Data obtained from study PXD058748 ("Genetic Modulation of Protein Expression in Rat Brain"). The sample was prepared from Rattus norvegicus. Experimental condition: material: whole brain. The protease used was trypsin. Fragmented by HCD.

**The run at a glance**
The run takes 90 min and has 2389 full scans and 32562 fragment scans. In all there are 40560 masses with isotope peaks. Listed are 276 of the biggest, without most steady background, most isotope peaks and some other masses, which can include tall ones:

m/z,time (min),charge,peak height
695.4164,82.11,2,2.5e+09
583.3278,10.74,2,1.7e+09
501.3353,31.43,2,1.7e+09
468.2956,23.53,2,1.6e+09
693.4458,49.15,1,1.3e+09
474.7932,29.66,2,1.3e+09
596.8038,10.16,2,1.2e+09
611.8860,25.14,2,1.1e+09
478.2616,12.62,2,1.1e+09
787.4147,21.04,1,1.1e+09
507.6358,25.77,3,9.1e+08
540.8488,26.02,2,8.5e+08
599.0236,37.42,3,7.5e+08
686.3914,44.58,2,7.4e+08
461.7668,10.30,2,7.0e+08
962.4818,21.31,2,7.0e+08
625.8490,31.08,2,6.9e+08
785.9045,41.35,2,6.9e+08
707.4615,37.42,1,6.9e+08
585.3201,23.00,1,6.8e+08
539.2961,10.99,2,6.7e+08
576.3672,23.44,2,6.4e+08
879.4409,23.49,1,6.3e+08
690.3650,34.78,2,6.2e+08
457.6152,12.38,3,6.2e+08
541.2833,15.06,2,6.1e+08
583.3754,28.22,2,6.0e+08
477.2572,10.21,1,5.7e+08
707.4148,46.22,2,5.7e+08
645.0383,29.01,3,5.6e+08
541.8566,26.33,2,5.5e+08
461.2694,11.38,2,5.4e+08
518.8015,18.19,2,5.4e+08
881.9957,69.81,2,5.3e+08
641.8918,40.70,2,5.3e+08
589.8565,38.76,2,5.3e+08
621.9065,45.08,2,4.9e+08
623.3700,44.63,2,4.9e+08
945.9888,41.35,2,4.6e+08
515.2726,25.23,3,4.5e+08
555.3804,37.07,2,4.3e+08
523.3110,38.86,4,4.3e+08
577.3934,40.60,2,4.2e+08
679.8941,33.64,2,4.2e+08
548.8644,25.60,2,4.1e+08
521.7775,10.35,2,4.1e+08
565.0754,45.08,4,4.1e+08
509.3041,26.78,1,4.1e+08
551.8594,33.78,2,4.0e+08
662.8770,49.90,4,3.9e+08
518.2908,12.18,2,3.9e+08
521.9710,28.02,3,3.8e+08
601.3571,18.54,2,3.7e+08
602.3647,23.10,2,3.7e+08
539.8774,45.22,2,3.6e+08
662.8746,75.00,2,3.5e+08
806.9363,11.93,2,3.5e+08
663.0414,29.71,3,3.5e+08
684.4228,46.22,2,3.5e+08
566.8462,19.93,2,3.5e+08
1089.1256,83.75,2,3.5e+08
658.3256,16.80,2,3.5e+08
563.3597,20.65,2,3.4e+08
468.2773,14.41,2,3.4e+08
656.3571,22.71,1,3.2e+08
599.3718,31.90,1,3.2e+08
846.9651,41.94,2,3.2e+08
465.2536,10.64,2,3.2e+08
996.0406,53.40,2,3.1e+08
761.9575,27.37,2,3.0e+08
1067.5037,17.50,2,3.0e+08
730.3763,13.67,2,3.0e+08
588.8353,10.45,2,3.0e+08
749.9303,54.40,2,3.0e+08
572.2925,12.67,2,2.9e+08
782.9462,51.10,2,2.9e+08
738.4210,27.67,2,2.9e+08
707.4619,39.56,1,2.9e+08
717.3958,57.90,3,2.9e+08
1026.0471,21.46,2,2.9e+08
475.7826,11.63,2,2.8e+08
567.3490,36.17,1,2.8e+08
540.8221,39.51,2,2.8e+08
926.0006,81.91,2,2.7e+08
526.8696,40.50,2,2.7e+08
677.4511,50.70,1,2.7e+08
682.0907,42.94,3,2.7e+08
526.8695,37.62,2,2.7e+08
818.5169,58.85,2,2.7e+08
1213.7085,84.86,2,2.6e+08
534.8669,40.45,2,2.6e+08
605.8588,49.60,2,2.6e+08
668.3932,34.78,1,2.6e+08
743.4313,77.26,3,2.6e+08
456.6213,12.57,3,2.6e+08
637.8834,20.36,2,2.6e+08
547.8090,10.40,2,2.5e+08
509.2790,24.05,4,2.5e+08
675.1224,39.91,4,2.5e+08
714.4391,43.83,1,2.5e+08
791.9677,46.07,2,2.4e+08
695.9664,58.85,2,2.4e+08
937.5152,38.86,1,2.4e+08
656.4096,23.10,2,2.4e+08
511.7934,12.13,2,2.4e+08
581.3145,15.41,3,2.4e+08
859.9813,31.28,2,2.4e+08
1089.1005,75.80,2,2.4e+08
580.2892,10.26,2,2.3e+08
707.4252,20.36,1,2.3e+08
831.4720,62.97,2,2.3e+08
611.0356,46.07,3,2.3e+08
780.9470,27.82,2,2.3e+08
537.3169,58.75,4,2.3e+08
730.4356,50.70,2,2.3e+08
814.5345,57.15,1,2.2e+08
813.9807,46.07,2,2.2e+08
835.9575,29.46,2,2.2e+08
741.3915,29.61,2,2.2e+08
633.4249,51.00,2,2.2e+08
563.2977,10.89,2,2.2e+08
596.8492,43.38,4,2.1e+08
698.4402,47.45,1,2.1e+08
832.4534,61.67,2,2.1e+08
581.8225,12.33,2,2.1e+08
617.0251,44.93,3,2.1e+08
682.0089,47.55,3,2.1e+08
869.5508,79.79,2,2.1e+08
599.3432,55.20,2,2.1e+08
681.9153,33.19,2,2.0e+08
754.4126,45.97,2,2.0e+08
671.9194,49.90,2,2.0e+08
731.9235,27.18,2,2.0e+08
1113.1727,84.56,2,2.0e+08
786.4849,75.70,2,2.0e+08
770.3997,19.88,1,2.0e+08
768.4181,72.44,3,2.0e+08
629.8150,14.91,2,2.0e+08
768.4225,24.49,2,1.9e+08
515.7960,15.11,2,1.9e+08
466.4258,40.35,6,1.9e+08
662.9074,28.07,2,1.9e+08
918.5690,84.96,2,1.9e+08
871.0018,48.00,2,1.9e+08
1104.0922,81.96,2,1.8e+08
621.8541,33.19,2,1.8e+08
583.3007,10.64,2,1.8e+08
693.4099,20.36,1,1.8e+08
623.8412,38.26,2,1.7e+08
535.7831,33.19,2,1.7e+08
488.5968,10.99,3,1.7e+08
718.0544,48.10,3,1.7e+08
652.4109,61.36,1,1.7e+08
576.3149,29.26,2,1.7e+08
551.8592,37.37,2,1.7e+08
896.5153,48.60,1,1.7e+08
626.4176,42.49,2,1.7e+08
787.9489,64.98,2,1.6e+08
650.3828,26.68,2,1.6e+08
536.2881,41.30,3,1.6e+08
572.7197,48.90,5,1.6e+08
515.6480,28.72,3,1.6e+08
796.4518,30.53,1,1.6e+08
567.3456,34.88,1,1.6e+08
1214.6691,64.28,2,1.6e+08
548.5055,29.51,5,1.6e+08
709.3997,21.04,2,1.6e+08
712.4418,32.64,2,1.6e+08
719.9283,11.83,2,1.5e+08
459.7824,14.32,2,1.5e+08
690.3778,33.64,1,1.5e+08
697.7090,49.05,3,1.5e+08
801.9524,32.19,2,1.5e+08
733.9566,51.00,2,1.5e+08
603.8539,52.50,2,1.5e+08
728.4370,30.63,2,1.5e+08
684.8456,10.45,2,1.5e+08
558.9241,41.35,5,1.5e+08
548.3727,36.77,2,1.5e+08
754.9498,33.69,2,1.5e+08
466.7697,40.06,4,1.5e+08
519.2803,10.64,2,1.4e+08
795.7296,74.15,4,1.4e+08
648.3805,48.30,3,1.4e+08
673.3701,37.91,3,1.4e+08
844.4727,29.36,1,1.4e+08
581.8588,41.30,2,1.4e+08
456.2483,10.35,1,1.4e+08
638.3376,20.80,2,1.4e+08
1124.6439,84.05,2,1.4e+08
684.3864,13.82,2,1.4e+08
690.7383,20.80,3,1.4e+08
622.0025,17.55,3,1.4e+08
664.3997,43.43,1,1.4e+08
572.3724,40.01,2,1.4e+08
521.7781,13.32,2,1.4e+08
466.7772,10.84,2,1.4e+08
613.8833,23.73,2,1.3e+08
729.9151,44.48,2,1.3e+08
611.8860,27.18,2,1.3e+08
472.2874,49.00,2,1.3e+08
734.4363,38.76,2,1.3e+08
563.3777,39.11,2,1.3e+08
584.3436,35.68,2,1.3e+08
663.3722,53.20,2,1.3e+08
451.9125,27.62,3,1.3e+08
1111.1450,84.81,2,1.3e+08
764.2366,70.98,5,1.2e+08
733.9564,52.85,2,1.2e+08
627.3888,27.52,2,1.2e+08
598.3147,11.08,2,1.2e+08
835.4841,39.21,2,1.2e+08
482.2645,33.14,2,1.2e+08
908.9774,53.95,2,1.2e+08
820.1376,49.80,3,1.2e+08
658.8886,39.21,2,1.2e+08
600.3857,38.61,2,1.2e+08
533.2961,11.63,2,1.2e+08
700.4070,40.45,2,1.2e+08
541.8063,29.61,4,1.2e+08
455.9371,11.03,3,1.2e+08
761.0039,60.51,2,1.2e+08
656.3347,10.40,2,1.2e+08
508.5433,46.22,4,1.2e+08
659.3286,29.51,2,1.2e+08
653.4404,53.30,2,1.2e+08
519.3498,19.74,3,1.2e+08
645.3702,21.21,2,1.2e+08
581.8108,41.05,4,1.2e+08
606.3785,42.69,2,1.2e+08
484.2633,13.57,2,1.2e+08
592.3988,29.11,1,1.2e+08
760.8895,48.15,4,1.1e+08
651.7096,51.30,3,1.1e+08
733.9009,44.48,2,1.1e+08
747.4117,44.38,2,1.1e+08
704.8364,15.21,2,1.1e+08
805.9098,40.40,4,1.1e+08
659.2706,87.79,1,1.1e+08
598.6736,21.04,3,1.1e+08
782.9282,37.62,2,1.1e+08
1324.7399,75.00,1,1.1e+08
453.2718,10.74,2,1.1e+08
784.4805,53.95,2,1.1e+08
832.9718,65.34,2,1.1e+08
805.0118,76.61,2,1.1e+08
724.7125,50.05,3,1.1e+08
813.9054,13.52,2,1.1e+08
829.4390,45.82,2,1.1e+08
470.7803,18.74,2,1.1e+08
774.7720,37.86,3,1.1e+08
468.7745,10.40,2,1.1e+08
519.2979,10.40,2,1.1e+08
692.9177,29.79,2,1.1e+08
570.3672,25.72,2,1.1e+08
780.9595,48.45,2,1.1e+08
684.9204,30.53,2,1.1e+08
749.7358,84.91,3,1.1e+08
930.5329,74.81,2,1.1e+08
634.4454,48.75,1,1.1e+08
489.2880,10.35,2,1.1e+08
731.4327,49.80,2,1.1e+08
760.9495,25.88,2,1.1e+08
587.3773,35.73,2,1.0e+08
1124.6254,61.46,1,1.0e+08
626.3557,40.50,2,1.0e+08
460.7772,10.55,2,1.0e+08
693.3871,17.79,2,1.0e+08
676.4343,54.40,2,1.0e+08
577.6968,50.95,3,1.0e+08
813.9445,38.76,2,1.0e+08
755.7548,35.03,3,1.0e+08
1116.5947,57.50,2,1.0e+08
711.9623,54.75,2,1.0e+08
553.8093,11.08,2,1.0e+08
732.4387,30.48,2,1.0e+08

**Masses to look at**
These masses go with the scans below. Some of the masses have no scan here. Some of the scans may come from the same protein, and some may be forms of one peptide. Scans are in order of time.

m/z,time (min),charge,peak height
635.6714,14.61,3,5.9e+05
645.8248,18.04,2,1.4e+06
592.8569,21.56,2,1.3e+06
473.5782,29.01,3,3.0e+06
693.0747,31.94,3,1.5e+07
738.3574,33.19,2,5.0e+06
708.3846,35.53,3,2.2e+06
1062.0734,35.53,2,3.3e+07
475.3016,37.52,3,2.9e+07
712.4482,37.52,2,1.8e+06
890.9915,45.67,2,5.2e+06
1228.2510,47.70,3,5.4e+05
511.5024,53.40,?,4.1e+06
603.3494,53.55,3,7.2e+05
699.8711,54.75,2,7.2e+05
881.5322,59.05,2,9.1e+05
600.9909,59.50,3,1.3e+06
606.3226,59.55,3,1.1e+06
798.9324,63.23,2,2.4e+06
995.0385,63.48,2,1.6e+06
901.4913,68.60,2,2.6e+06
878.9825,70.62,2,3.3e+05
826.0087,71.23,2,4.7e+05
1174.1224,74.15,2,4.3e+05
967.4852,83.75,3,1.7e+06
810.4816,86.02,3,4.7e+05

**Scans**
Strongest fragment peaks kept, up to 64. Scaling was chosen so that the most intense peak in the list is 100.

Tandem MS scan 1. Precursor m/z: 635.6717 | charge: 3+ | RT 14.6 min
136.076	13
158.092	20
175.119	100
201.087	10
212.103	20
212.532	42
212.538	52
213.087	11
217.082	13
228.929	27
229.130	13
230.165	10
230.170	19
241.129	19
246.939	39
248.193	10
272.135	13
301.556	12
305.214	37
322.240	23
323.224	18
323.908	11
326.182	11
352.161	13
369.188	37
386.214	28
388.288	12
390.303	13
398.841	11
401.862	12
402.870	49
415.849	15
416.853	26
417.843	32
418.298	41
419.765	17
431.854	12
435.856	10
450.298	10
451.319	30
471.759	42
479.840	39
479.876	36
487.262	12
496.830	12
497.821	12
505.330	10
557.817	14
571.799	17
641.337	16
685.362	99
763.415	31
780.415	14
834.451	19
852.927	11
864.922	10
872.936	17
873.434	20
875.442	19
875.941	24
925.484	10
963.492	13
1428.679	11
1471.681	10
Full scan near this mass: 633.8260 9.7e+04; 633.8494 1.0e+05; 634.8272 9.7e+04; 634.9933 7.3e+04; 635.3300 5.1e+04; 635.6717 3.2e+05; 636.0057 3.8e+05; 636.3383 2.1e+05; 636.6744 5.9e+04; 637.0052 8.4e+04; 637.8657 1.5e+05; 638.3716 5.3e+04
Candidate: (tmtpro)-LSEEAETRPTTPNR
Reliability: 0.99
Source protein: Serine/threonine-protein kinase 10 (Stk10, E9PTG8)
Annotation: y1 (175.119); y6 (685.362); y8++ (471.759); b1 (418.298); tag ion (305.214); y3-NH3 (369.188); b4 (763.415); y3 (386.214); y1-NH3 (158.092); b5 (834.451); y10++ (571.799); y2-NH3 (272.135); b6 (963.492); a1 (390.303); y4 (487.262); b2 (505.330); y8-NH3 (925.484)

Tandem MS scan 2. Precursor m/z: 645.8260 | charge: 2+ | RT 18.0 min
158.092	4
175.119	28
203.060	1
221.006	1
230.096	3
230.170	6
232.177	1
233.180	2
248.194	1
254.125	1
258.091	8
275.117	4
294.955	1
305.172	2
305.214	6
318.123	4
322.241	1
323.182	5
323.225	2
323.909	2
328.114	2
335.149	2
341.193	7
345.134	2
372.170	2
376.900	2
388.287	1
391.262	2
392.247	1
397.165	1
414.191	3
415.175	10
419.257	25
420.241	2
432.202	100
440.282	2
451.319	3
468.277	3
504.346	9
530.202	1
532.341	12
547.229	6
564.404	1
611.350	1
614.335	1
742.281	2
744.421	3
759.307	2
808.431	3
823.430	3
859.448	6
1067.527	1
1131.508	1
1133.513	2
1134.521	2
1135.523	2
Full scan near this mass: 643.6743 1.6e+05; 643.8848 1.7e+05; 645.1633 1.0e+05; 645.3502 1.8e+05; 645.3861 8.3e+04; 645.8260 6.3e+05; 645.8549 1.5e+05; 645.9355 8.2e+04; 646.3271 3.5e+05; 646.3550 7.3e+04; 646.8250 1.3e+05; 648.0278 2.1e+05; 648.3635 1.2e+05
Candidate: (tmtpro)-NIPDDPC(cam)R
Reliability: 0.99
Source protein: Zinc finger ZZ-type and EF-hand domain containing 1 (Zzef1, D3ZG78)
Annotation: y3 (432.202); y1 (175.119); b1 (419.257); b2 (532.341); y3-NH3 (415.175); a2 (504.346); int PC(cam) (258.091); tag ion (305.214); b5 (859.448); y4 (547.229); y2-NH3 (318.123); y1-NH3 (158.092); b4 (744.421); int PC(cam)-CO (230.096); y3-H2O (414.191); a1 (391.262); y2 (335.149); int PDD (328.114); y6 (759.307); y6-NH3 (742.281); y4-NH3 (530.202)

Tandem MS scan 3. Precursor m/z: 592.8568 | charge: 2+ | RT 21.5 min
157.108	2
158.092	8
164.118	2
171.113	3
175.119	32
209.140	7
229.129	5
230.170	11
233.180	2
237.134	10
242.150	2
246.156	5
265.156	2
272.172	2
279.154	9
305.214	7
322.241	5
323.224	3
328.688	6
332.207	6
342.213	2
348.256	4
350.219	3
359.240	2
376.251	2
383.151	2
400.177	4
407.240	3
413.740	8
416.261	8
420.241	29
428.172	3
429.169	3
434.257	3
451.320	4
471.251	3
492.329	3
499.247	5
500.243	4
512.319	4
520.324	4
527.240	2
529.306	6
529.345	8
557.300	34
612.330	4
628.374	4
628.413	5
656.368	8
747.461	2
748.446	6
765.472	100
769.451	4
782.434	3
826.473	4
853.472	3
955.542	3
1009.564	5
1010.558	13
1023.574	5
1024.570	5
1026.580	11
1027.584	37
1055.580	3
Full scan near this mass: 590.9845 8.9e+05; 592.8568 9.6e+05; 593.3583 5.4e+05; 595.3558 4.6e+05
Candidate: (tmtpro)-DHVLGLAR
Reliability: 0.99
Source protein: Complement C3 (C3, P01026)
Annotation: y7 (765.472); b2 (557.300); y1 (175.119); b1 (420.241); int HV (237.134); b5++ (413.740); b3 (656.368); y5 (529.345); y1-NH3 (158.092); y4 (416.261); tag ion (305.214); int HV-CO (209.140); y7-NH3 (748.446); a2 (529.306); y2-NH3 (229.129); y2 (246.156); y6 (628.413); a3 (628.374); b5 (826.473); y5-NH3 (512.319); b4 (769.451); int LG (171.113); int HVL (350.219); int HVLG (407.240); int GLA (242.150); y1-H2O (157.108); y3-NH3 (342.213); y3 (359.240)

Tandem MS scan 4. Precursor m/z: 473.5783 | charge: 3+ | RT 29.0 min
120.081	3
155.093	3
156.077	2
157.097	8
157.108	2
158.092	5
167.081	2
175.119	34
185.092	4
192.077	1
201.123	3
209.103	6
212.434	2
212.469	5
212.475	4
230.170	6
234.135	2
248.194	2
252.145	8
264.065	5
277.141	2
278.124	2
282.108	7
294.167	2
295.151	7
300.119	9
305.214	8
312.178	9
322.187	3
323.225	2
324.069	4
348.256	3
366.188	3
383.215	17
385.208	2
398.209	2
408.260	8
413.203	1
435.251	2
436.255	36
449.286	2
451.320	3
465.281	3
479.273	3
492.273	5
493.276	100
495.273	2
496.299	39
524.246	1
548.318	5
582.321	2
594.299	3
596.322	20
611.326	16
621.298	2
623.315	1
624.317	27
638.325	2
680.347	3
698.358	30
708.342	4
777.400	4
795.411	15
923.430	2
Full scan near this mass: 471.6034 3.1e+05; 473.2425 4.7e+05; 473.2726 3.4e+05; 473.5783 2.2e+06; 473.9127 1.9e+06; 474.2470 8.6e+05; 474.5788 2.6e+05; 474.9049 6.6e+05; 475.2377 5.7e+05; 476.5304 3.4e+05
Candidate: (tmtpro)-MGMPSDLAHR
Reliability: 0.99
Source protein: Pyrroline-5-carboxylate reductase 3 (Pycr3, A0A8I5Y6S6)
Annotation: b2 (493.276); y4 (496.299); b1 (436.255); y1 (175.119); y6 (698.358); b3 (624.317); a3 (596.322); y3 (383.215); y5 (611.326); y7 (795.411); int PSD (300.119); y2 (312.178); a1 (408.260); int PS-CO (157.097); tag ion (305.214); int PSD-H2O (282.108); y2-NH3 (295.151); int AH (209.103); y1-NH3 (158.092); y7-H2O (777.400); int PS (185.092); int LAH (322.187); a2 (465.281); y4-NH3 (479.273); y3-NH3 (366.188); y6-H2O (680.347); y5-NH3 (594.299); int PS-H2O (167.081); y1-H2O (157.108); b6 (923.430); y2-H2O (294.167); int PSDLAH (621.298); y7++ (398.209); int PSDL (413.203)

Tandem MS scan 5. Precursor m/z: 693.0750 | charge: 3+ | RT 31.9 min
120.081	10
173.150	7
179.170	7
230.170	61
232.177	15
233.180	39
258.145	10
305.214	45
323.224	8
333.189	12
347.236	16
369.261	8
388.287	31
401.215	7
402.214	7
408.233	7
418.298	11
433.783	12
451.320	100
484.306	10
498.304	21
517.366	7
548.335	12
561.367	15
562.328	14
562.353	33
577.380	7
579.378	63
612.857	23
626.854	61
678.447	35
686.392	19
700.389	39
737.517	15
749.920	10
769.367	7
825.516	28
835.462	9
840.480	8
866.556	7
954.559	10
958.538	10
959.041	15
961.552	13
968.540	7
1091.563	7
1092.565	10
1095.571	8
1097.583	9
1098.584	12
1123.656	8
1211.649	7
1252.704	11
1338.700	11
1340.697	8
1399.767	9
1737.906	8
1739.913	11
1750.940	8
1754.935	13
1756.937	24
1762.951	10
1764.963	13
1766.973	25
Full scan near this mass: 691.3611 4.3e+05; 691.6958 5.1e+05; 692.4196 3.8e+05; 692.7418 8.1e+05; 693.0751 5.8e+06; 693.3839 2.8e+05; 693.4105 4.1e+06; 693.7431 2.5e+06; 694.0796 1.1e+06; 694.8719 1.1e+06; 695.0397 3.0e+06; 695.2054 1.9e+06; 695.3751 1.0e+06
Candidate: (tmtpro)-K(tmtpro)EEQEFVQK(tmtpro)
Reliability: 0.99
Source protein: STE20-like serine/threonine-protein kinase (Slk, O08815)
Annotation: y1 (451.320); y2 (579.378); b5++ (626.854); tag ion (305.214); b6++ (700.389); y3 (678.447); y2-NH3 (562.353); y4 (825.516); b3++ (498.304); y2-H2O (561.367); b1 (737.517); b4++ (562.328); b2++ (433.783); b5 (1252.704); y5 (954.559); b7++ (749.920); F immonium (120.081); b6 (1399.767); y8 (1340.697); b4 (1123.656); b1++ (369.261); b2 (866.556); y7 (1211.649)

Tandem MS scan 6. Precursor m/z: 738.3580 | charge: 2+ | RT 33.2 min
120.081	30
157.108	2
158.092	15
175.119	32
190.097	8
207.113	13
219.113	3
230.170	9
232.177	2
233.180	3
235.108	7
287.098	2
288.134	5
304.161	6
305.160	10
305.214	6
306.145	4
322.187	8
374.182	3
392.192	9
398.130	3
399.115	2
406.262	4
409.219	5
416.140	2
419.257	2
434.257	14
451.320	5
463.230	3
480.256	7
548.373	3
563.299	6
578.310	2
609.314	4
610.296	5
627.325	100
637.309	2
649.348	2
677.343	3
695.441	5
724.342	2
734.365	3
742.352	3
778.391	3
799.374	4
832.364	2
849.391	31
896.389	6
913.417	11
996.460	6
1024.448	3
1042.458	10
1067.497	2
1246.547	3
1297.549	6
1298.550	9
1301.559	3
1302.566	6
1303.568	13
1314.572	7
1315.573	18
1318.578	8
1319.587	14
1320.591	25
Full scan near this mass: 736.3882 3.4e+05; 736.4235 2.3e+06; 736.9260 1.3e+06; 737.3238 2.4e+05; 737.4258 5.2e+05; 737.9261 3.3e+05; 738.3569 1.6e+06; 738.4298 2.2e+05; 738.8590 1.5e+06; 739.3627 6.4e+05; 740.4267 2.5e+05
Candidate: (tmtpro)-EENGDFASFR
Reliability: 0.99
Source protein: Histidine-rich glycoprotein (Hrgl1, A6JS41)
Annotation: y5 (627.325); y1 (175.119); b5 (849.391); F immonium (120.081); y1-NH3 (158.092); b1 (434.257); int SF-CO (207.113); y8 (913.417); y9 (1042.458); y2-NH3 (305.160); y3-NH3 (392.192); y2 (322.187); y4 (480.256); int SF (235.108); b2 (563.299); tag ion (305.214); b6 (996.460); y8-NH3 (896.389); y5-NH3 (610.296); int FAS-H2O (288.134); y3 (409.219); y5-H2O (609.314); a1 (406.262); y7 (799.374); int FAS (306.145); y4-NH3 (463.230); int FA (219.113); b3 (677.343); y6 (742.352); y9-H2O (1024.448); b4 (734.365); int ENGD (416.140); y1-H2O (157.108); y6-H2O (724.342); a3 (649.348); b5-NH3 (832.364); int NGD (287.098); b7 (1067.497)

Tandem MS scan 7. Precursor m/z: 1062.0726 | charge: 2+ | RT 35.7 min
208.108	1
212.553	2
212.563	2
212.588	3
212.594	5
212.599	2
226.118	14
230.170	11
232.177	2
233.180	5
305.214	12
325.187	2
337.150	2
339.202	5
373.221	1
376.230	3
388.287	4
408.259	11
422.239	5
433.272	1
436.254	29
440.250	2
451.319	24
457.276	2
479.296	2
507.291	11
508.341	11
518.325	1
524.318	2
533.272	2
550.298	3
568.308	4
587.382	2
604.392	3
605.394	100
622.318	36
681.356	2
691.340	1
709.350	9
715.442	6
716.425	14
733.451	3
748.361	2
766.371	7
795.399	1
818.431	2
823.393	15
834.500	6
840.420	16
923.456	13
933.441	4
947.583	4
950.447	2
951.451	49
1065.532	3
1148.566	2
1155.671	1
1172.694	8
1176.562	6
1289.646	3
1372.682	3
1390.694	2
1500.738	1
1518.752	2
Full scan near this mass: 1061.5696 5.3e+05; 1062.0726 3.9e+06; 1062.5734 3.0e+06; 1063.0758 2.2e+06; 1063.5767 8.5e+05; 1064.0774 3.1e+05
Candidate: (tmtpro)-MADSGGQPQLTQPGK(tmtpro)
Reliability: 0.99
Source protein: Protein NDRG2 (Ndrg2, Q8VBU2)
Annotation: y3 (605.394); b7 (951.451); b3 (622.318); b1 (436.254); y1 (451.319); b6 (823.393); y4-NH3 (716.425); int QP (226.118); a7 (923.456); tag ion (305.214); b2 (507.291); a1 (408.259); y2 (508.341); b4 (709.350); y8 (1172.694); b5 (766.371); y5 (834.500); b9 (1176.562); y4-H2O (715.442); int PQL (339.202); y6 (947.583); b7-H2O (933.441); int PQLTQ (568.308); y4 (733.451); b10 (1289.646); b11-H2O (1372.682); y3-H2O (587.382); b12 (1518.752); b11 (1390.694); int PQLT (440.250); a2 (479.296); a4 (681.356); a9 (1148.566); b5-H2O (748.361); b12-H2O (1500.738); a6 (795.399); y8-NH3 (1155.671); b4-H2O (691.340)

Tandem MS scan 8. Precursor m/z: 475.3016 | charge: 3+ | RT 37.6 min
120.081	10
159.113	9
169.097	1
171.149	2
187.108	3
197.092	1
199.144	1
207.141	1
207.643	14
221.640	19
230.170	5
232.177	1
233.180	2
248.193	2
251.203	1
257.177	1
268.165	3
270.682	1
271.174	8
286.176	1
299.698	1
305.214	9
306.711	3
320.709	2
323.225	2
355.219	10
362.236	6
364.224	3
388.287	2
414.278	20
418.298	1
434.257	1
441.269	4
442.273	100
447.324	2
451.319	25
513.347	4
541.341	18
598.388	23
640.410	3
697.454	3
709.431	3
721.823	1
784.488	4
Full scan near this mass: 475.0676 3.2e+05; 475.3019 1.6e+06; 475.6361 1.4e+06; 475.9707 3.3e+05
Candidate: (tmtpro)-HVVSVFK(tmtpro)
Reliability: 0.98
Source protein: FRY microtubule binding protein (Fry, A0A096MKB4)
Annotation: b1 (442.273); y1 (451.319); y2 (598.388); a1 (414.278); b1++ (221.640); b2 (541.341); F immonium (120.081); b4-H2O++ (355.219); tag ion (305.214); int VS-CO (159.113); b2++ (271.174); a2 (513.347); y4 (784.488); int VS (187.108); b4++ (364.224); int VVS-H2O (268.165); b4-H2O (709.431); b3 (640.410); y3 (697.454); int VV-CO (171.149); b3++ (320.709); int VVS (286.176); y2++ (299.698); int VS-H2O (169.097); int VV (199.144)

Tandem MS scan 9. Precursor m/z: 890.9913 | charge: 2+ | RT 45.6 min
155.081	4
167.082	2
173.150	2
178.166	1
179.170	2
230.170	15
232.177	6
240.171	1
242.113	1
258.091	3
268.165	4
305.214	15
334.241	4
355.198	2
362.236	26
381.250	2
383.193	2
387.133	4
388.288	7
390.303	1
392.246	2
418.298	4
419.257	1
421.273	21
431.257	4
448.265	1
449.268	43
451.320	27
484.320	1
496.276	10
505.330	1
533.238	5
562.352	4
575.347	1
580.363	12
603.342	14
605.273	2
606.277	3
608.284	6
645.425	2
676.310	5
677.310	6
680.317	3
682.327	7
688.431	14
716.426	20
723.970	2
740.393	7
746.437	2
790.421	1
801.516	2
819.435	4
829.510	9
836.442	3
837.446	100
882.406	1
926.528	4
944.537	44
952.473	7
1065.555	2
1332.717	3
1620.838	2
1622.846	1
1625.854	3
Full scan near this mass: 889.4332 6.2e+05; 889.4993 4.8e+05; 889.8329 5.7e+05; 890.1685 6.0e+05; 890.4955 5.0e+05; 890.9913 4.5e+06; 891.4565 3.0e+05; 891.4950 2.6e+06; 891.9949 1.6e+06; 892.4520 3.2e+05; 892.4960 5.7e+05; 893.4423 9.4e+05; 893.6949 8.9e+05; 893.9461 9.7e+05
Candidate: (tmtpro)-GSPGLLDPC(cam)EK(tmtpro)
Reliability: 0.99
Source protein: Zinc finger RNA-binding protein (Zfr, A0A8L2RAI7)
Annotation: y4 (837.446); b7 (944.537); b2 (449.268); y1 (451.320); b1 (362.236); a2 (421.273); b5 (716.426); tag ion (305.214); b4 (603.342); a5 (688.431); y2 (580.363); int PGLLD (496.276); b6 (829.510); y5 (952.473); y3 (740.393); int PGL (268.165); int PC(cam)E (387.133); b7-H2O (926.528); a1 (334.241); int PG (155.081); y2-H2O (562.352); y4-H2O (819.435); b2-H2O (431.257); y9 (1332.717); int PC(cam) (258.091); int PGLL (381.250); y6 (1065.555); int SPGL (355.198); a6 (801.516); a4 (575.347); int SPG (242.113)

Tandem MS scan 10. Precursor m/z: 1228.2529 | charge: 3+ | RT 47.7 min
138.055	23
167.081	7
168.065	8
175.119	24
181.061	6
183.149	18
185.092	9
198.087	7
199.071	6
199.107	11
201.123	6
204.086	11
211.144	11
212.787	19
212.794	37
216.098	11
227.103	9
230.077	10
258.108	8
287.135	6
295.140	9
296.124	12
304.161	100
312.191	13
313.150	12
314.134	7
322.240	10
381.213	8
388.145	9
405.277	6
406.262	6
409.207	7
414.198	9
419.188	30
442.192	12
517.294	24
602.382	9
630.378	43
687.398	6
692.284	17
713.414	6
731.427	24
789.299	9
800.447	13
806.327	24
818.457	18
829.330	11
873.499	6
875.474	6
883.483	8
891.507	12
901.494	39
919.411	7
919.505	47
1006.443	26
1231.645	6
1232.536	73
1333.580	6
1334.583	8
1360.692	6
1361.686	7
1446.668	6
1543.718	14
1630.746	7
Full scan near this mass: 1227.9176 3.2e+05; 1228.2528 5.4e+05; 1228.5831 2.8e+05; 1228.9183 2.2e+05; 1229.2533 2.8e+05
Candidate: (tmtpro)-M(ox)ELTSTPSQESAGGDLQSPLTPESINGTDDER
Reliability: 0.90
Source protein: Homer protein homolog 1 (Homer1, Q9Z214)
Annotation: y2 (304.161); y11 (1232.536); b6-CH4SO (919.505); b3-CH4SO (630.378); y3 (419.188); y9 (1006.443); y7 (806.327); b2-CH4SO (517.294); b4-CH4SO (731.427); y1 (175.119); b5-CH4SO (818.457); y6 (692.284); y14 (1543.718); int PLT (312.191); int PSQE (442.192); int PES-H2O (296.124); int PSQ (313.150); int SAG (216.098); int GGD (230.077); int PSQ-H2O (295.140); int NGTD (388.145); y7-NH3 (789.299); int TPSQ (414.198); y12 isotope (1334.583); y15 (1630.746); int PES (314.134); y8 (919.411); b10-CH4SO isotope (1361.686); int SAG-H2O (198.087); y12 (1333.580); b9-CH4SO (1231.645); y2-NH3 (287.135); b10-CH4SO (1360.692); y13 (1446.668)

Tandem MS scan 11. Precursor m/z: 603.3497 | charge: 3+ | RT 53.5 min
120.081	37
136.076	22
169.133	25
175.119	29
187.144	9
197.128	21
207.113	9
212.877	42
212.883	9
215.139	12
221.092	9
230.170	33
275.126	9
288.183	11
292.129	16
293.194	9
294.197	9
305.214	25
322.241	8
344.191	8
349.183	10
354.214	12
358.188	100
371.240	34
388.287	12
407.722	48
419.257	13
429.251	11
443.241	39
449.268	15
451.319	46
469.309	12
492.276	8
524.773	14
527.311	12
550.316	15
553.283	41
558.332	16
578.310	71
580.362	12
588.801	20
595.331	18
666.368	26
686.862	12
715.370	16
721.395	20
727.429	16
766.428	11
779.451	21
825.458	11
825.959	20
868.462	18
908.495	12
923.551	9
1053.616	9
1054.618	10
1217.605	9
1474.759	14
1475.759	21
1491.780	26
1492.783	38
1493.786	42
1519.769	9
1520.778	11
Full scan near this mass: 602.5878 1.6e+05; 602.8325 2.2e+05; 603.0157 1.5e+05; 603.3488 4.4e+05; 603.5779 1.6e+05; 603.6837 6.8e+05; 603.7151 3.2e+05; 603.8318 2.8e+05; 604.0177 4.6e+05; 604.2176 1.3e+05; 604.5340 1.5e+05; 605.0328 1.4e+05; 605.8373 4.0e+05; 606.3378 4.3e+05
Candidate: (tmtpro)-NRYFPVFEK(tmtpro)
Reliability: 0.99
Source protein: Glutathione S-transferase alpha-4 (Gsta4, P14942)
Annotation: y1 (451.319); F immonium (120.081); tag ion (305.214); Y immonium (136.076); b3-NH3 (721.395); b4-NH3 (868.462); y3 (727.429); b2-NH3 (558.332); b1 (419.257); y2 (580.362); b2++ (288.183); y5 (923.551)

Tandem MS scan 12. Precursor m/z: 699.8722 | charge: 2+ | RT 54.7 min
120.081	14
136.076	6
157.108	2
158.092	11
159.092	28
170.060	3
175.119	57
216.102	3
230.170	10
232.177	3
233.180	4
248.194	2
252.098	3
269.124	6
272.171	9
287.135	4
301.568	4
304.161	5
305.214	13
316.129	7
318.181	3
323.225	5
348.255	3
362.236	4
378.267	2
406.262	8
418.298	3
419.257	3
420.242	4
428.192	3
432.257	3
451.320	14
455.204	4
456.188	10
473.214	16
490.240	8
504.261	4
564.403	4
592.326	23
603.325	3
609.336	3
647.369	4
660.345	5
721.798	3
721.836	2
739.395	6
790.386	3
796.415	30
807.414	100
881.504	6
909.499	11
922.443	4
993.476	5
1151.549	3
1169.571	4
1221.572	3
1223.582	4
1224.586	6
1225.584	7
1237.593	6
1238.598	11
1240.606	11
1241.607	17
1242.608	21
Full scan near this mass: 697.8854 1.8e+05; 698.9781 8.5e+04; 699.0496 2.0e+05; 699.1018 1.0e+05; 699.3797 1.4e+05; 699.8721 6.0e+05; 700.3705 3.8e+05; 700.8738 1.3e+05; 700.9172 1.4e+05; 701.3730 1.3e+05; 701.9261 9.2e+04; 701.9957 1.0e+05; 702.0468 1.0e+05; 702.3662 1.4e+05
Candidate: (tmtpro)-TADFGIWER
Reliability: 0.99
Source protein: Phosphorylase b kinase regulatory subunit alpha, skeletal muscle isoform (Phka1, Q64649)
Annotation: y6 (807.414); y1 (175.119); b5 (796.415); W immonium (159.092); b3 (592.326); y3-NH3 (473.214); F immonium (120.081); tag ion (305.214); y1-NH3 (158.092); b6 (909.499); b1 (406.262); y3 (490.240); int WE (316.129); a6 (881.504); b4 (739.395); y2 (304.161); y8 (993.476); y5 (660.345); y2-NH3 (287.135); y7 (922.443); int FGIW (504.261); int FGI (318.181); y4 (603.325); y6-NH3 (790.386); y1-H2O (157.108); a1 (378.267)

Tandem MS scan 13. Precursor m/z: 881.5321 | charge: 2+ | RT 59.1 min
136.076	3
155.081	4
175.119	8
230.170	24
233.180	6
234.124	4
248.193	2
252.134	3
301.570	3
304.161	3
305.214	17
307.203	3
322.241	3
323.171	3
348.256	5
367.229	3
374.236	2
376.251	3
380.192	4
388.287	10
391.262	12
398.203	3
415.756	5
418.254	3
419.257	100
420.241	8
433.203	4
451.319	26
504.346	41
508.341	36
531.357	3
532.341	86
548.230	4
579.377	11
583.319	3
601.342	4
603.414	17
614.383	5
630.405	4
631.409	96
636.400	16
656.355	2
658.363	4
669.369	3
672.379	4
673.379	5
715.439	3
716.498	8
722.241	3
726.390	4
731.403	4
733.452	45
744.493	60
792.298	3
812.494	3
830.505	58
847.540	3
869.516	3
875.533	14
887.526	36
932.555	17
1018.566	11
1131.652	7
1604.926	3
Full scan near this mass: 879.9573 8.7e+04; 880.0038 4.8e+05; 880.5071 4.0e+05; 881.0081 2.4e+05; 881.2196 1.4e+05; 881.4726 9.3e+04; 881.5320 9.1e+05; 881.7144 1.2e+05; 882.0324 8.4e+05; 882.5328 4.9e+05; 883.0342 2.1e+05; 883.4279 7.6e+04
Candidate: (tmtpro)-NIVLMGPPGAGK(tmtpro)
Reliability: 0.99
Source protein: Threonine synthase-like 1 (Thnsl1, E9PTK4)
Annotation: b1 (419.257); b3 (631.409); b2 (532.341); b4 (744.493); y6 (830.505); y5 (733.452); a2 (504.346); y2 (508.341); y7 (887.526); y1 (451.319); b6 (932.555); tag ion (305.214); a3 (603.414); y4 (636.400); b5 (875.533); a1 (391.262); y8 (1018.566); y3 (579.377); a4 (716.498); y9 (1131.652); y6++ (415.756); b3-NH3 (614.383); int GP (155.081); int PPGAG (380.192); int GPP (252.134); int PPGA (323.171); a5 (847.540)

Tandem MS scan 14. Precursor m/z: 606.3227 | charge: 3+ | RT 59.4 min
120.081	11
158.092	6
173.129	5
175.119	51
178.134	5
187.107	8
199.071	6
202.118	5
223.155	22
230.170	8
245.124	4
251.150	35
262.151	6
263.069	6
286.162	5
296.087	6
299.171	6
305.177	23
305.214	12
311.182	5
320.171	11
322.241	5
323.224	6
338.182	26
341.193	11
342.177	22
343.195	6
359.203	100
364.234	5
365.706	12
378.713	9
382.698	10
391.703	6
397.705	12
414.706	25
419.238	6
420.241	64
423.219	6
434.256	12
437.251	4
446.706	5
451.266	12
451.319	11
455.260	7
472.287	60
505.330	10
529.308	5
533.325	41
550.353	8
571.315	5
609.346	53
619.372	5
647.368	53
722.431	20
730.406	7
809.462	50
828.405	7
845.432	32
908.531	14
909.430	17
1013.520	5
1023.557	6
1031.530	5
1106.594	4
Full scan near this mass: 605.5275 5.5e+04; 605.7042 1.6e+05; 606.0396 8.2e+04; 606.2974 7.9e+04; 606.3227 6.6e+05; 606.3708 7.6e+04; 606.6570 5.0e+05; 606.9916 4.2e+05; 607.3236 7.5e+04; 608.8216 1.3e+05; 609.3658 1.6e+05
Candidate: (tmtpro)-DLNM(ox)DVSLHLPSR
Reliability: 0.99
Source protein: Complement C3 (C3, P01026)
Annotation: y3 (359.203); b1 (420.241); y4 (472.287); b3 (647.368); y5 (609.346); y1 (175.119); y7 (809.462); b2 (533.325); int LH (251.150); b5-CH4SO (845.432); int SLH (338.182); y5++ (305.177); int LH-CO (223.155); y3-NH3 (342.177); y6 (722.431); b5 (909.430); y8 (908.531); int SLHL (451.266); tag ion (305.214); y3-H2O (341.193); int SLH-H2O (320.171); a2 (505.330); int VS (187.107); y4-NH3 (455.260); b4-CH4SO (730.406); y9 (1023.557); y1-NH3 (158.092); int M(ox)D (263.069); y2 (262.151); int LHL (364.234); b7-CH4SO (1031.530); a3 (619.372); y10-CH4SO (1106.594); y2-NH3 (245.124); int VSLH (437.251)

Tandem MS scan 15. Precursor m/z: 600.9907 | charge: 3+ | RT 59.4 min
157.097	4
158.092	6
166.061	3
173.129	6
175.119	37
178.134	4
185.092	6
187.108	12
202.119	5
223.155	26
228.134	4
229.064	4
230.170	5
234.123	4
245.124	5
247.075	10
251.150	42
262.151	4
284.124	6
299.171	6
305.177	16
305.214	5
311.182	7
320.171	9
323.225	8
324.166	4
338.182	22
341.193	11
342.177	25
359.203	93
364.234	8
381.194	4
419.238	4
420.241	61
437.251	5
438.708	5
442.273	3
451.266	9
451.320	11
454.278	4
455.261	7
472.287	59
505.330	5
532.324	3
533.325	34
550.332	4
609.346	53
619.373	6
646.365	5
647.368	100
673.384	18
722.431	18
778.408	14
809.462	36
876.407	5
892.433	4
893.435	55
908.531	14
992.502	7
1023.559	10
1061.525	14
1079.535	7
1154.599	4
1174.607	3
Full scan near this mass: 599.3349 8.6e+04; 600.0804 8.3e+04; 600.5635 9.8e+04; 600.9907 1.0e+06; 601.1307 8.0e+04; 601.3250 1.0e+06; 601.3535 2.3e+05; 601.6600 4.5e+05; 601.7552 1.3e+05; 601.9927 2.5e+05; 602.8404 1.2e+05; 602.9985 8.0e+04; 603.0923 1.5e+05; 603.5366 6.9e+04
Relative to scan 14, the neutral mass is about 16.00 Da lighter. The peaks in common include scan 14's y3, y4, y5, y5++, y6, y7, y8 and y9. Moved by the same mass: scan 14's b5 to 893.435.
Candidate: (tmtpro)-DLNMDVSLHLPSR
Reliability: 0.99
Source protein: Complement C3 (C3, P01026)
Annotation: b3 (647.368); y3 (359.203); b1 (420.241); y4 (472.287); b5 (893.435); y5 (609.346); int LH (251.150); y1 (175.119); y7 (809.462); b2 (533.325); int LH-CO (223.155); y3-NH3 (342.177); int SLH (338.182); y6 (722.431); y5++ (305.177); y8 (908.531); b7-H2O (1061.525); b4 (778.408); int VS (187.108); y3-H2O (341.193); int MD (247.075); y9 (1023.559); int SLH-H2O (320.171); int SLHL (451.266); int LHL (364.234); b7 (1079.535); b6 (992.502); y4-NH3 (455.261); a3 (619.373); y1-NH3 (158.092); int PS (185.092); tag ion (305.214); a2 (505.330); b5-NH3 (876.407); int VSLH (437.251); y2-NH3 (245.124); y4-NH3++ (228.134); y4-H2O (454.278); y10 (1154.599); int PS-CO (157.097); y2 (262.151); b8-H2O (1174.607)

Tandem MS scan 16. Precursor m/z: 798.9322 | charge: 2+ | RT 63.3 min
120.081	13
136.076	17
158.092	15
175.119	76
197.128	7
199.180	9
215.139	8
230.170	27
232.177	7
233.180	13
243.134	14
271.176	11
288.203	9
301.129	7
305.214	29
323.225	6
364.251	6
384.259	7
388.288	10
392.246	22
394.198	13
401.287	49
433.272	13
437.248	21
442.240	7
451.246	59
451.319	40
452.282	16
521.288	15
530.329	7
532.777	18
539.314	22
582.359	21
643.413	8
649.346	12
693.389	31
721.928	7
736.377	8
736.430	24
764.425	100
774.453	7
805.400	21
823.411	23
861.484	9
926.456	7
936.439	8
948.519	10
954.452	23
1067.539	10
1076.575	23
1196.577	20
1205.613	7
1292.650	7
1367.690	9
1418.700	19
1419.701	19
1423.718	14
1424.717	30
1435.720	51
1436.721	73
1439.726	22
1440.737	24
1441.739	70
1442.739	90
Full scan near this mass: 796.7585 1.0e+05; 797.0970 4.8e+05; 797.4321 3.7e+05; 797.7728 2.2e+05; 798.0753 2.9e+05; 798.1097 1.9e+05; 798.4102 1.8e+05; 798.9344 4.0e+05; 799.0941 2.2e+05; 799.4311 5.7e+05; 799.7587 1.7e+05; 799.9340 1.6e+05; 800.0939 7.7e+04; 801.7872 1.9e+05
Candidate: (tmtpro)-SEQSSMLELLR
Reliability: 0.99
Source protein: Vacuolar protein sorting-associated protein 53 homolog (Vps53, A6HGU5)
Annotation: y1 (175.119); y3 (401.287); tag ion (305.214); b5 (823.411); y9 (1076.575); b6 (954.452); b1 (392.246); b5-H2O (805.400); b8 (1196.577); y1-NH3 (158.092); b2 (521.288); b3 (649.346); y2-NH3 (271.176); y8 (948.519); b7 (1067.539); y7 (861.484); y2 (288.203); y5 (643.413); b6-H2O (936.439); b4 (736.377); y4 (530.329); y10 (1205.613); y3-NH3 (384.259); a6 (926.456); y6 (774.453); a1 (364.251)

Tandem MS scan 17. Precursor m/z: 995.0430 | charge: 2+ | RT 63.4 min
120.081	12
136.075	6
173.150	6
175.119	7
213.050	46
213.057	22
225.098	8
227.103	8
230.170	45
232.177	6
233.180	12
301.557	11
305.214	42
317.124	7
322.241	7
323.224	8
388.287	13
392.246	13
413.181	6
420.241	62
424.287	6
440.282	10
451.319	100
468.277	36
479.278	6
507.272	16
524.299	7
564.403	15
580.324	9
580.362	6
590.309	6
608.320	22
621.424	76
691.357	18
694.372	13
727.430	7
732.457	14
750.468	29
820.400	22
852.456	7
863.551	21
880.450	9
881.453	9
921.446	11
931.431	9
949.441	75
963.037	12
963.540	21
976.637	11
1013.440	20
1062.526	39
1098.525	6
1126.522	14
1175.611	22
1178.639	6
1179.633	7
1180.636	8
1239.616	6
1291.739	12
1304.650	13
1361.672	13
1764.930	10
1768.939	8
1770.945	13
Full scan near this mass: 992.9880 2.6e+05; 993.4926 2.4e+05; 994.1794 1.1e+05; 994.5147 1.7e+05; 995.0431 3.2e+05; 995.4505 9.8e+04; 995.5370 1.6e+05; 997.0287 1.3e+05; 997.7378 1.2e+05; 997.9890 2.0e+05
Candidate: (tmtpro)-DSTM(ox)EEILEGLK(tmtpro)
Reliability: 0.99
Source protein: Serine protease inhibitor A3L (Serpina3l, P05544)
Annotation: y1 (451.319); y3 (621.424); b6-CH4SO (949.441); b1 (420.241); tag ion (305.214); b7-CH4SO (1062.526); y4 (750.468); b5-CH4SO (820.400); b3 (608.320); b8-CH4SO (1175.611); p-CH4SO++ isotope (963.540); y5 (863.551); b6 (1013.440); b4-CH4SO (691.357); b2 (507.272); y2 (564.403); b7 (1126.522); y4-H2O (732.457); b10-CH4SO (1361.672); b9-CH4SO (1304.650); a1 (392.246); p-CH4SO++ (963.037); y6 (976.637); a3 (580.324); a2 (479.278); b8 (1239.616); a7 (1098.525); b3-H2O (590.309)

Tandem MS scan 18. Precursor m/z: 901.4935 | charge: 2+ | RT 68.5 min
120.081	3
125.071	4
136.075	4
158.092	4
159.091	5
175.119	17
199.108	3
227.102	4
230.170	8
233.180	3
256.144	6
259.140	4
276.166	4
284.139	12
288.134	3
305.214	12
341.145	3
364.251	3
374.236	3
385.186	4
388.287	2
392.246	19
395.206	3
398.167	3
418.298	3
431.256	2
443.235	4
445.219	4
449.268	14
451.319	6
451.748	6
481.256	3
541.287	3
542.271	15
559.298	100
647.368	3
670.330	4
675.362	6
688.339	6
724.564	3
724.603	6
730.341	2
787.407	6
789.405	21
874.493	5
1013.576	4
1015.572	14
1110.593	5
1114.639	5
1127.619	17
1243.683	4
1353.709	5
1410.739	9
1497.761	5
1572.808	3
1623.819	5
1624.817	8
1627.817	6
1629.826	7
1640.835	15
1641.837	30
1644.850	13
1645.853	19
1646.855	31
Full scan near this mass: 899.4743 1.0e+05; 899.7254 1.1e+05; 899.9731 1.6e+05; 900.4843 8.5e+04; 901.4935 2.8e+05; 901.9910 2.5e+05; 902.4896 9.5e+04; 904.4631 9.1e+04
Candidate: (tmtpro)-SGPENLLVEPWTR
Reliability: 0.99
Source protein: Zinc finger ZZ-type and EF-hand domain containing 1 (Zzef1, D3ZG78)
Annotation: y4 (559.298); b5 (789.405); b1 (392.246); y9 (1127.619); y1 (175.119); y4-NH3 (542.271); b7 (1015.572); b2 (449.268); tag ion (305.214); int PW (284.139); y12 (1410.739); int PW-CO (256.144); y6 (787.407); y5 (688.339); b4 (675.362); y11 (1353.709); b8 (1114.639); y9-NH3 (1110.593); W immonium (159.091); int PWT (385.186); y3-NH3 (445.219); y2 (276.166); y2-NH3 (259.140); y1-NH3 (158.092); int PE (227.102); y5-H2O (670.330); b9 (1243.683); y8 (1013.576); y4-H2O (541.287); int PE-CO (199.108); int WT (288.134); a1 (364.251); a4 (647.368); int PEN (341.145); int GPEN (398.167); b2-H2O (431.256)

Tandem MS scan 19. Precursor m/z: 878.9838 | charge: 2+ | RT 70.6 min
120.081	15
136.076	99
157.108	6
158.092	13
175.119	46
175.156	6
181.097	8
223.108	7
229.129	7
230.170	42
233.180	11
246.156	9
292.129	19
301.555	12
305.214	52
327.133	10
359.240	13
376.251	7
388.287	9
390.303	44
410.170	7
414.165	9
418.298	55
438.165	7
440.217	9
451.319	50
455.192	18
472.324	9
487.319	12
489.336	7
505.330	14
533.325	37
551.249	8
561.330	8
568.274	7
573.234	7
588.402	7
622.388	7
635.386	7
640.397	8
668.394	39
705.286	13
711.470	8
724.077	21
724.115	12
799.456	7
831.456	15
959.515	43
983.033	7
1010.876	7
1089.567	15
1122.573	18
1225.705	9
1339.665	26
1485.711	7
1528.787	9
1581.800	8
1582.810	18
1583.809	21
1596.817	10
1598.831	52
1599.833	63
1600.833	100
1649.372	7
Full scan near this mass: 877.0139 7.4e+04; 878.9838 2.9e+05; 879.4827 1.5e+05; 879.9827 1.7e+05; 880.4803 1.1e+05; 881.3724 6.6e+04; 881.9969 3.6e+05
Candidate: (tmtpro)-ISYYQYYLIAR
Reliability: 0.99
Source protein: Long-chain-fatty-acid--CoA ligase ACSBG1 (Acsbg1, Q924N5)
Annotation: Y immonium (136.076); b1 (418.298); tag ion (305.214); y1 (175.119); a1 (390.303); b5 (959.515); b3 (668.394); y10 (1339.665); b6 (1122.573); int YYQ (455.192); y8 (1089.567); b4 (831.456); b2 (505.330); y1-NH3 (158.092); y3 (359.240); b2-H2O (487.319); y2 (246.156); int YYL (440.217); y4 (472.324); int SYY (414.165); a3 (640.397); y2-NH3 (229.129); y5 (635.386); int QYYL (568.274); y1-H2O (157.108)

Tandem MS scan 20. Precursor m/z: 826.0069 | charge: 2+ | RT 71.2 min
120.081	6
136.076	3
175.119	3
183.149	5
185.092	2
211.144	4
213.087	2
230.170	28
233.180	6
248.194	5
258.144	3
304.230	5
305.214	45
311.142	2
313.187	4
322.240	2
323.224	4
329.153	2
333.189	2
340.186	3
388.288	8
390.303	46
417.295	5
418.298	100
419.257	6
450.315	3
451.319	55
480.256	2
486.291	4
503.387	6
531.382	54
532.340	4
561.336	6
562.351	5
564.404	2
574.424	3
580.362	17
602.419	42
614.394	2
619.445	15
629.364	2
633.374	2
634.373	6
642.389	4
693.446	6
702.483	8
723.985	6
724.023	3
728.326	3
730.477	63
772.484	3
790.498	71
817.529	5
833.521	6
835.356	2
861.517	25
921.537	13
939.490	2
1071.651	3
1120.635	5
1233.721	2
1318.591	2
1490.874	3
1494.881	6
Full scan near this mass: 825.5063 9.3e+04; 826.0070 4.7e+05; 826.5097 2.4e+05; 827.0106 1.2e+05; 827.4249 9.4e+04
Candidate: (tmtpro)-LLAQMPLEK(tmtpro)
Reliability: 0.99
Source protein: FRY microtubule binding protein (Fry, A0A096MKB4)
Annotation: b1 (418.298); y4 (790.498); b4 (730.477); y1 (451.319); b2 (531.382); a1 (390.303); tag ion (305.214); b3 (602.419); b5 (861.517); y2 (580.362); y5 (921.537); a4 (702.483); y3 (693.446); a2 (503.387); a5 (833.521); int PL-CO (183.149); y7 (1120.635); y2-H2O (562.351); int LAQ (313.187); int PL (211.144); b7 (1071.651); a3 (574.424); y4-H2O (772.484); int PLE (340.186); y8 (1233.721)

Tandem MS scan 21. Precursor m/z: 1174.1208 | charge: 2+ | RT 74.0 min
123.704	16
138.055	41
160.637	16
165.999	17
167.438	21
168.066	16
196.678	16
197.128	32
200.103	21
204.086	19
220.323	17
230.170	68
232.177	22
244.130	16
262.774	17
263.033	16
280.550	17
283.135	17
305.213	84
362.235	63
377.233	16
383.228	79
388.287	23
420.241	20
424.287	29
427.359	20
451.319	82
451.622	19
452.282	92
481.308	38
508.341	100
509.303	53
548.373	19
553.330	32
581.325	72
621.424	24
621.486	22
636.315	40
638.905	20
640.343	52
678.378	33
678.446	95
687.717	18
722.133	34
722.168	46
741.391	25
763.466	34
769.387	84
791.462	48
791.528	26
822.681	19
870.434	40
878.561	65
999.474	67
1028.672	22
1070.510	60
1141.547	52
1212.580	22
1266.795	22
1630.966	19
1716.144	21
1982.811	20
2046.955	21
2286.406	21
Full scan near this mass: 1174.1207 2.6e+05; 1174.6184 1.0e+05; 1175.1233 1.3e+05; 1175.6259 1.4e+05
Candidate: (tmtpro)-GFMETEAAAQESLGLGK(tmtpro)
Reliability: 0.99
Source protein: PTPRF interacting protein alpha 2 (Ppfia2, A0A8I6AM56)
Annotation: y2 (508.341); y4 (678.446); b4 (769.387); tag ion (305.213); y1 (451.319); b6 (999.474); y6 (878.561); b1 (362.235); b7 (1070.510); b2 (509.303); b3 (640.343); b8 (1141.547); b5 (870.434); a2 (481.308); y5 (791.528); a4 (741.391); y3 (621.424); b9 (1212.580)

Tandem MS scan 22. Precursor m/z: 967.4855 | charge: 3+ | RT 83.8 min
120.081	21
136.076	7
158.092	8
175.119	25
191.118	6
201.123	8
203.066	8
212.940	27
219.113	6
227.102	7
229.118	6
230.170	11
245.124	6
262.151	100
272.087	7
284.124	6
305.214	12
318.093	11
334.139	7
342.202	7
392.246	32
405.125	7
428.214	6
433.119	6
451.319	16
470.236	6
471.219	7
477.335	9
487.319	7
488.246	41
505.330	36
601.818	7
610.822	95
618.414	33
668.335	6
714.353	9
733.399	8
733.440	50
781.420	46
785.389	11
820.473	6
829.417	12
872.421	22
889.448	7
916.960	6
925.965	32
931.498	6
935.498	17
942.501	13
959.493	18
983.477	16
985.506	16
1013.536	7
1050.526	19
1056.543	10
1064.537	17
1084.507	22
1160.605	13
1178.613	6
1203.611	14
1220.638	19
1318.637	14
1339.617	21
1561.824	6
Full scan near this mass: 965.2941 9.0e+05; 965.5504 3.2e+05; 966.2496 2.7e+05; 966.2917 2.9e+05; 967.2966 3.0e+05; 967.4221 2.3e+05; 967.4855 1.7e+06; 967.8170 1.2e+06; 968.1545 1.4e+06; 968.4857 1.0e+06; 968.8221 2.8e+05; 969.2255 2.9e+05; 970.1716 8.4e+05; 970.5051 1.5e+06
Candidate: (tmtpro)-SLLDSDDSSDLLDFALSASRPESR
Reliability: 0.99
Source protein: AT hook, DNA binding motif, containing 1 (Ahdc1, D4A5R3)
Annotation: y2 (262.151); y11++ (610.822); b4 (733.440); y14++ (781.420); y4 (488.246); b2 (505.330); b3 (618.414); b1 (392.246); y17++ (925.965); y1 (175.119); y8-NH3 (872.421); y20++ (1084.507); F immonium (120.081); b10 (1339.617); y11 (1220.638); b7 (1050.526); b6 (935.498); y9-NH3 (985.506); y18++ (983.477); y12-NH3 (1318.637); y11-NH3 (1203.611); tag ion (305.214); y7-NH3 (785.389); int DSD (318.093); y10-NH3 (1056.543); y6-NH3 (714.353); a2 (477.335); y1-NH3 (158.092); int DS (203.066); int LS (201.123); int PE (227.102); y11-H2O++ (601.818); y4-NH3 (471.219); int SDDS (405.125); b2-H2O (487.319); y8 (889.448); int DFA (334.139); int LLD (342.202); y17-H2O++ (916.960); int FA (219.113); int DSDD (433.119); int FA-CO (191.118); y4-H2O (470.236); y14 (1561.824); b5 (820.473); y2-NH3 (245.124); int LD (229.118); y12++ (668.335)

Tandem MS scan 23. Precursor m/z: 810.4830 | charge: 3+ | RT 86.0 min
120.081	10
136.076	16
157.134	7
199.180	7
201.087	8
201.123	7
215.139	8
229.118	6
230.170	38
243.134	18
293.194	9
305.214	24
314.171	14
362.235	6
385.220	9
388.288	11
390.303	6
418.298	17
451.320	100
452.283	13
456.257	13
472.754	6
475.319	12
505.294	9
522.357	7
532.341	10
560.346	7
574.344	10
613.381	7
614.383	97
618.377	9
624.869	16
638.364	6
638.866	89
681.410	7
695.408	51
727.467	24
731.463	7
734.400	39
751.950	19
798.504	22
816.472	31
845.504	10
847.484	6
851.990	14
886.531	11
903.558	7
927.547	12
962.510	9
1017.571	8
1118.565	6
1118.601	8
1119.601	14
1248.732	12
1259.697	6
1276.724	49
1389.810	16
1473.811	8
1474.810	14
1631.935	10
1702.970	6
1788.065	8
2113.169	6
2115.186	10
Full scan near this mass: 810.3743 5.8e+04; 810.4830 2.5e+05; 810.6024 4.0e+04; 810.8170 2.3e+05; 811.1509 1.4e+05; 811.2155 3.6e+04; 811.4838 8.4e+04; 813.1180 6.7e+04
Candidate: (tmtpro)-ITRVEMLEIIEAIYK(tmtpro)
Reliability: 0.99
Source protein: Visinin-like protein 1 (Vsnl1, P62762)
Annotation: y1 (451.320); y2 (614.383); b8++ (638.866); b9++ (695.408); b8 (1276.724); b11++ (816.472); y3 (727.467); tag ion (305.214); y4 (798.504); b10++ (751.950); int LE (243.134); b1 (418.298); Y immonium (136.076); b9 (1389.810); int IEA (314.171); b12++ (851.990); b5++ (452.283); a8 (1248.732); y5 (927.547); b5-NH3 (886.531); b11 (1631.935); b7++ (574.344); int RVE (385.220); b6-NH3 (1017.571); int EA (201.087); int LE-CO (215.139); int VE-CO (201.123); b5 (903.558); int VE (229.118); b12 (1702.970); b8-NH3 (1259.697); a1 (390.303)

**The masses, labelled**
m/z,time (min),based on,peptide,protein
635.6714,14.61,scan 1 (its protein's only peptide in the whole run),(tmtpro)-LSEEAETRPTTPNR,Stk10 (rests on one peptide)
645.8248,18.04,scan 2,(tmtpro)-NIPDDPC(cam)R,Zzef1
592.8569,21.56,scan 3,(tmtpro)-DHVLGLAR,C3
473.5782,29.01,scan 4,(tmtpro)-MGMPSDLAHR,Pycr3
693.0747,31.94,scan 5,(tmtpro)-K(tmtpro)EEQEFVQK(tmtpro),Slk
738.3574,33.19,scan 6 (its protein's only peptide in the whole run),(tmtpro)-EENGDFASFR,Hrgl1 (rests on one peptide)
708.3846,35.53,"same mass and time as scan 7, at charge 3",(tmtpro)-MADSGGQPQLTQPGK(tmtpro),Ndrg2
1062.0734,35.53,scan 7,(tmtpro)-MADSGGQPQLTQPGK(tmtpro),Ndrg2
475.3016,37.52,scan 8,(tmtpro)-HVVSVFK(tmtpro),Fry
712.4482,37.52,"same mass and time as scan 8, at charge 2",(tmtpro)-HVVSVFK(tmtpro),Fry
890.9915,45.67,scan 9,(tmtpro)-GSPGLLDPC(cam)EK(tmtpro),Zfr
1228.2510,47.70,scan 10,(tmtpro)-M(ox)ELTSTPSQESAGGDLQSPLTPESINGTDDER,Homer1
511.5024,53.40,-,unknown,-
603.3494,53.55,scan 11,(tmtpro)-NRYFPVFEK(tmtpro),Gsta4
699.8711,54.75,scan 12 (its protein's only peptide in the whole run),(tmtpro)-TADFGIWER,Phka1 (rests on one peptide)
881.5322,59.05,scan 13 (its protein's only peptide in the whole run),(tmtpro)-NIVLMGPPGAGK(tmtpro),Thnsl1 (rests on one peptide)
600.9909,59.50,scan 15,(tmtpro)-DLNMDVSLHLPSR,C3
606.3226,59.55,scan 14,(tmtpro)-DLNM(ox)DVSLHLPSR,C3
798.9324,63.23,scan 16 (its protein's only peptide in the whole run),(tmtpro)-SEQSSMLELLR,Vps53 (rests on one peptide)
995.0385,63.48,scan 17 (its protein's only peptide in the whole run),(tmtpro)-DSTM(ox)EEILEGLK(tmtpro),Serpina3l (rests on one peptide)
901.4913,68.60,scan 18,(tmtpro)-SGPENLLVEPWTR,Zzef1
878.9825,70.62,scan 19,(tmtpro)-ISYYQYYLIAR,Acsbg1
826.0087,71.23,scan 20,(tmtpro)-LLAQMPLEK(tmtpro),Fry
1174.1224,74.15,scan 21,(tmtpro)-GFMETEAAAQESLGLGK(tmtpro),Ppfia2
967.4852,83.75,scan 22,(tmtpro)-SLLDSDDSSDLLDFALSASRPESR,Ahdc1
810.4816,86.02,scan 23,(tmtpro)-ITRVEMLEIIEAIYK(tmtpro),Vsnl1

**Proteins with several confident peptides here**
- Scans 2 and 18: 2 peptides of Zinc finger ZZ-type and EF-hand domain containing 1 (Zzef1, D3ZG78). These scans cover residues 544-556 and 1281-1288 of its 2965 residues.
- Scans 3, 14 and 15: 2 peptides of Complement C3 (C3, P01026). These scans cover residues 741-748 and 1291-1303 of its 1663 residues.
- Scans 8 and 20: 2 peptides of FRY microtubule binding protein (Fry, A0A096MKB4). These scans cover residues 1876-1882 and 2114-2122 of its 3056 residues.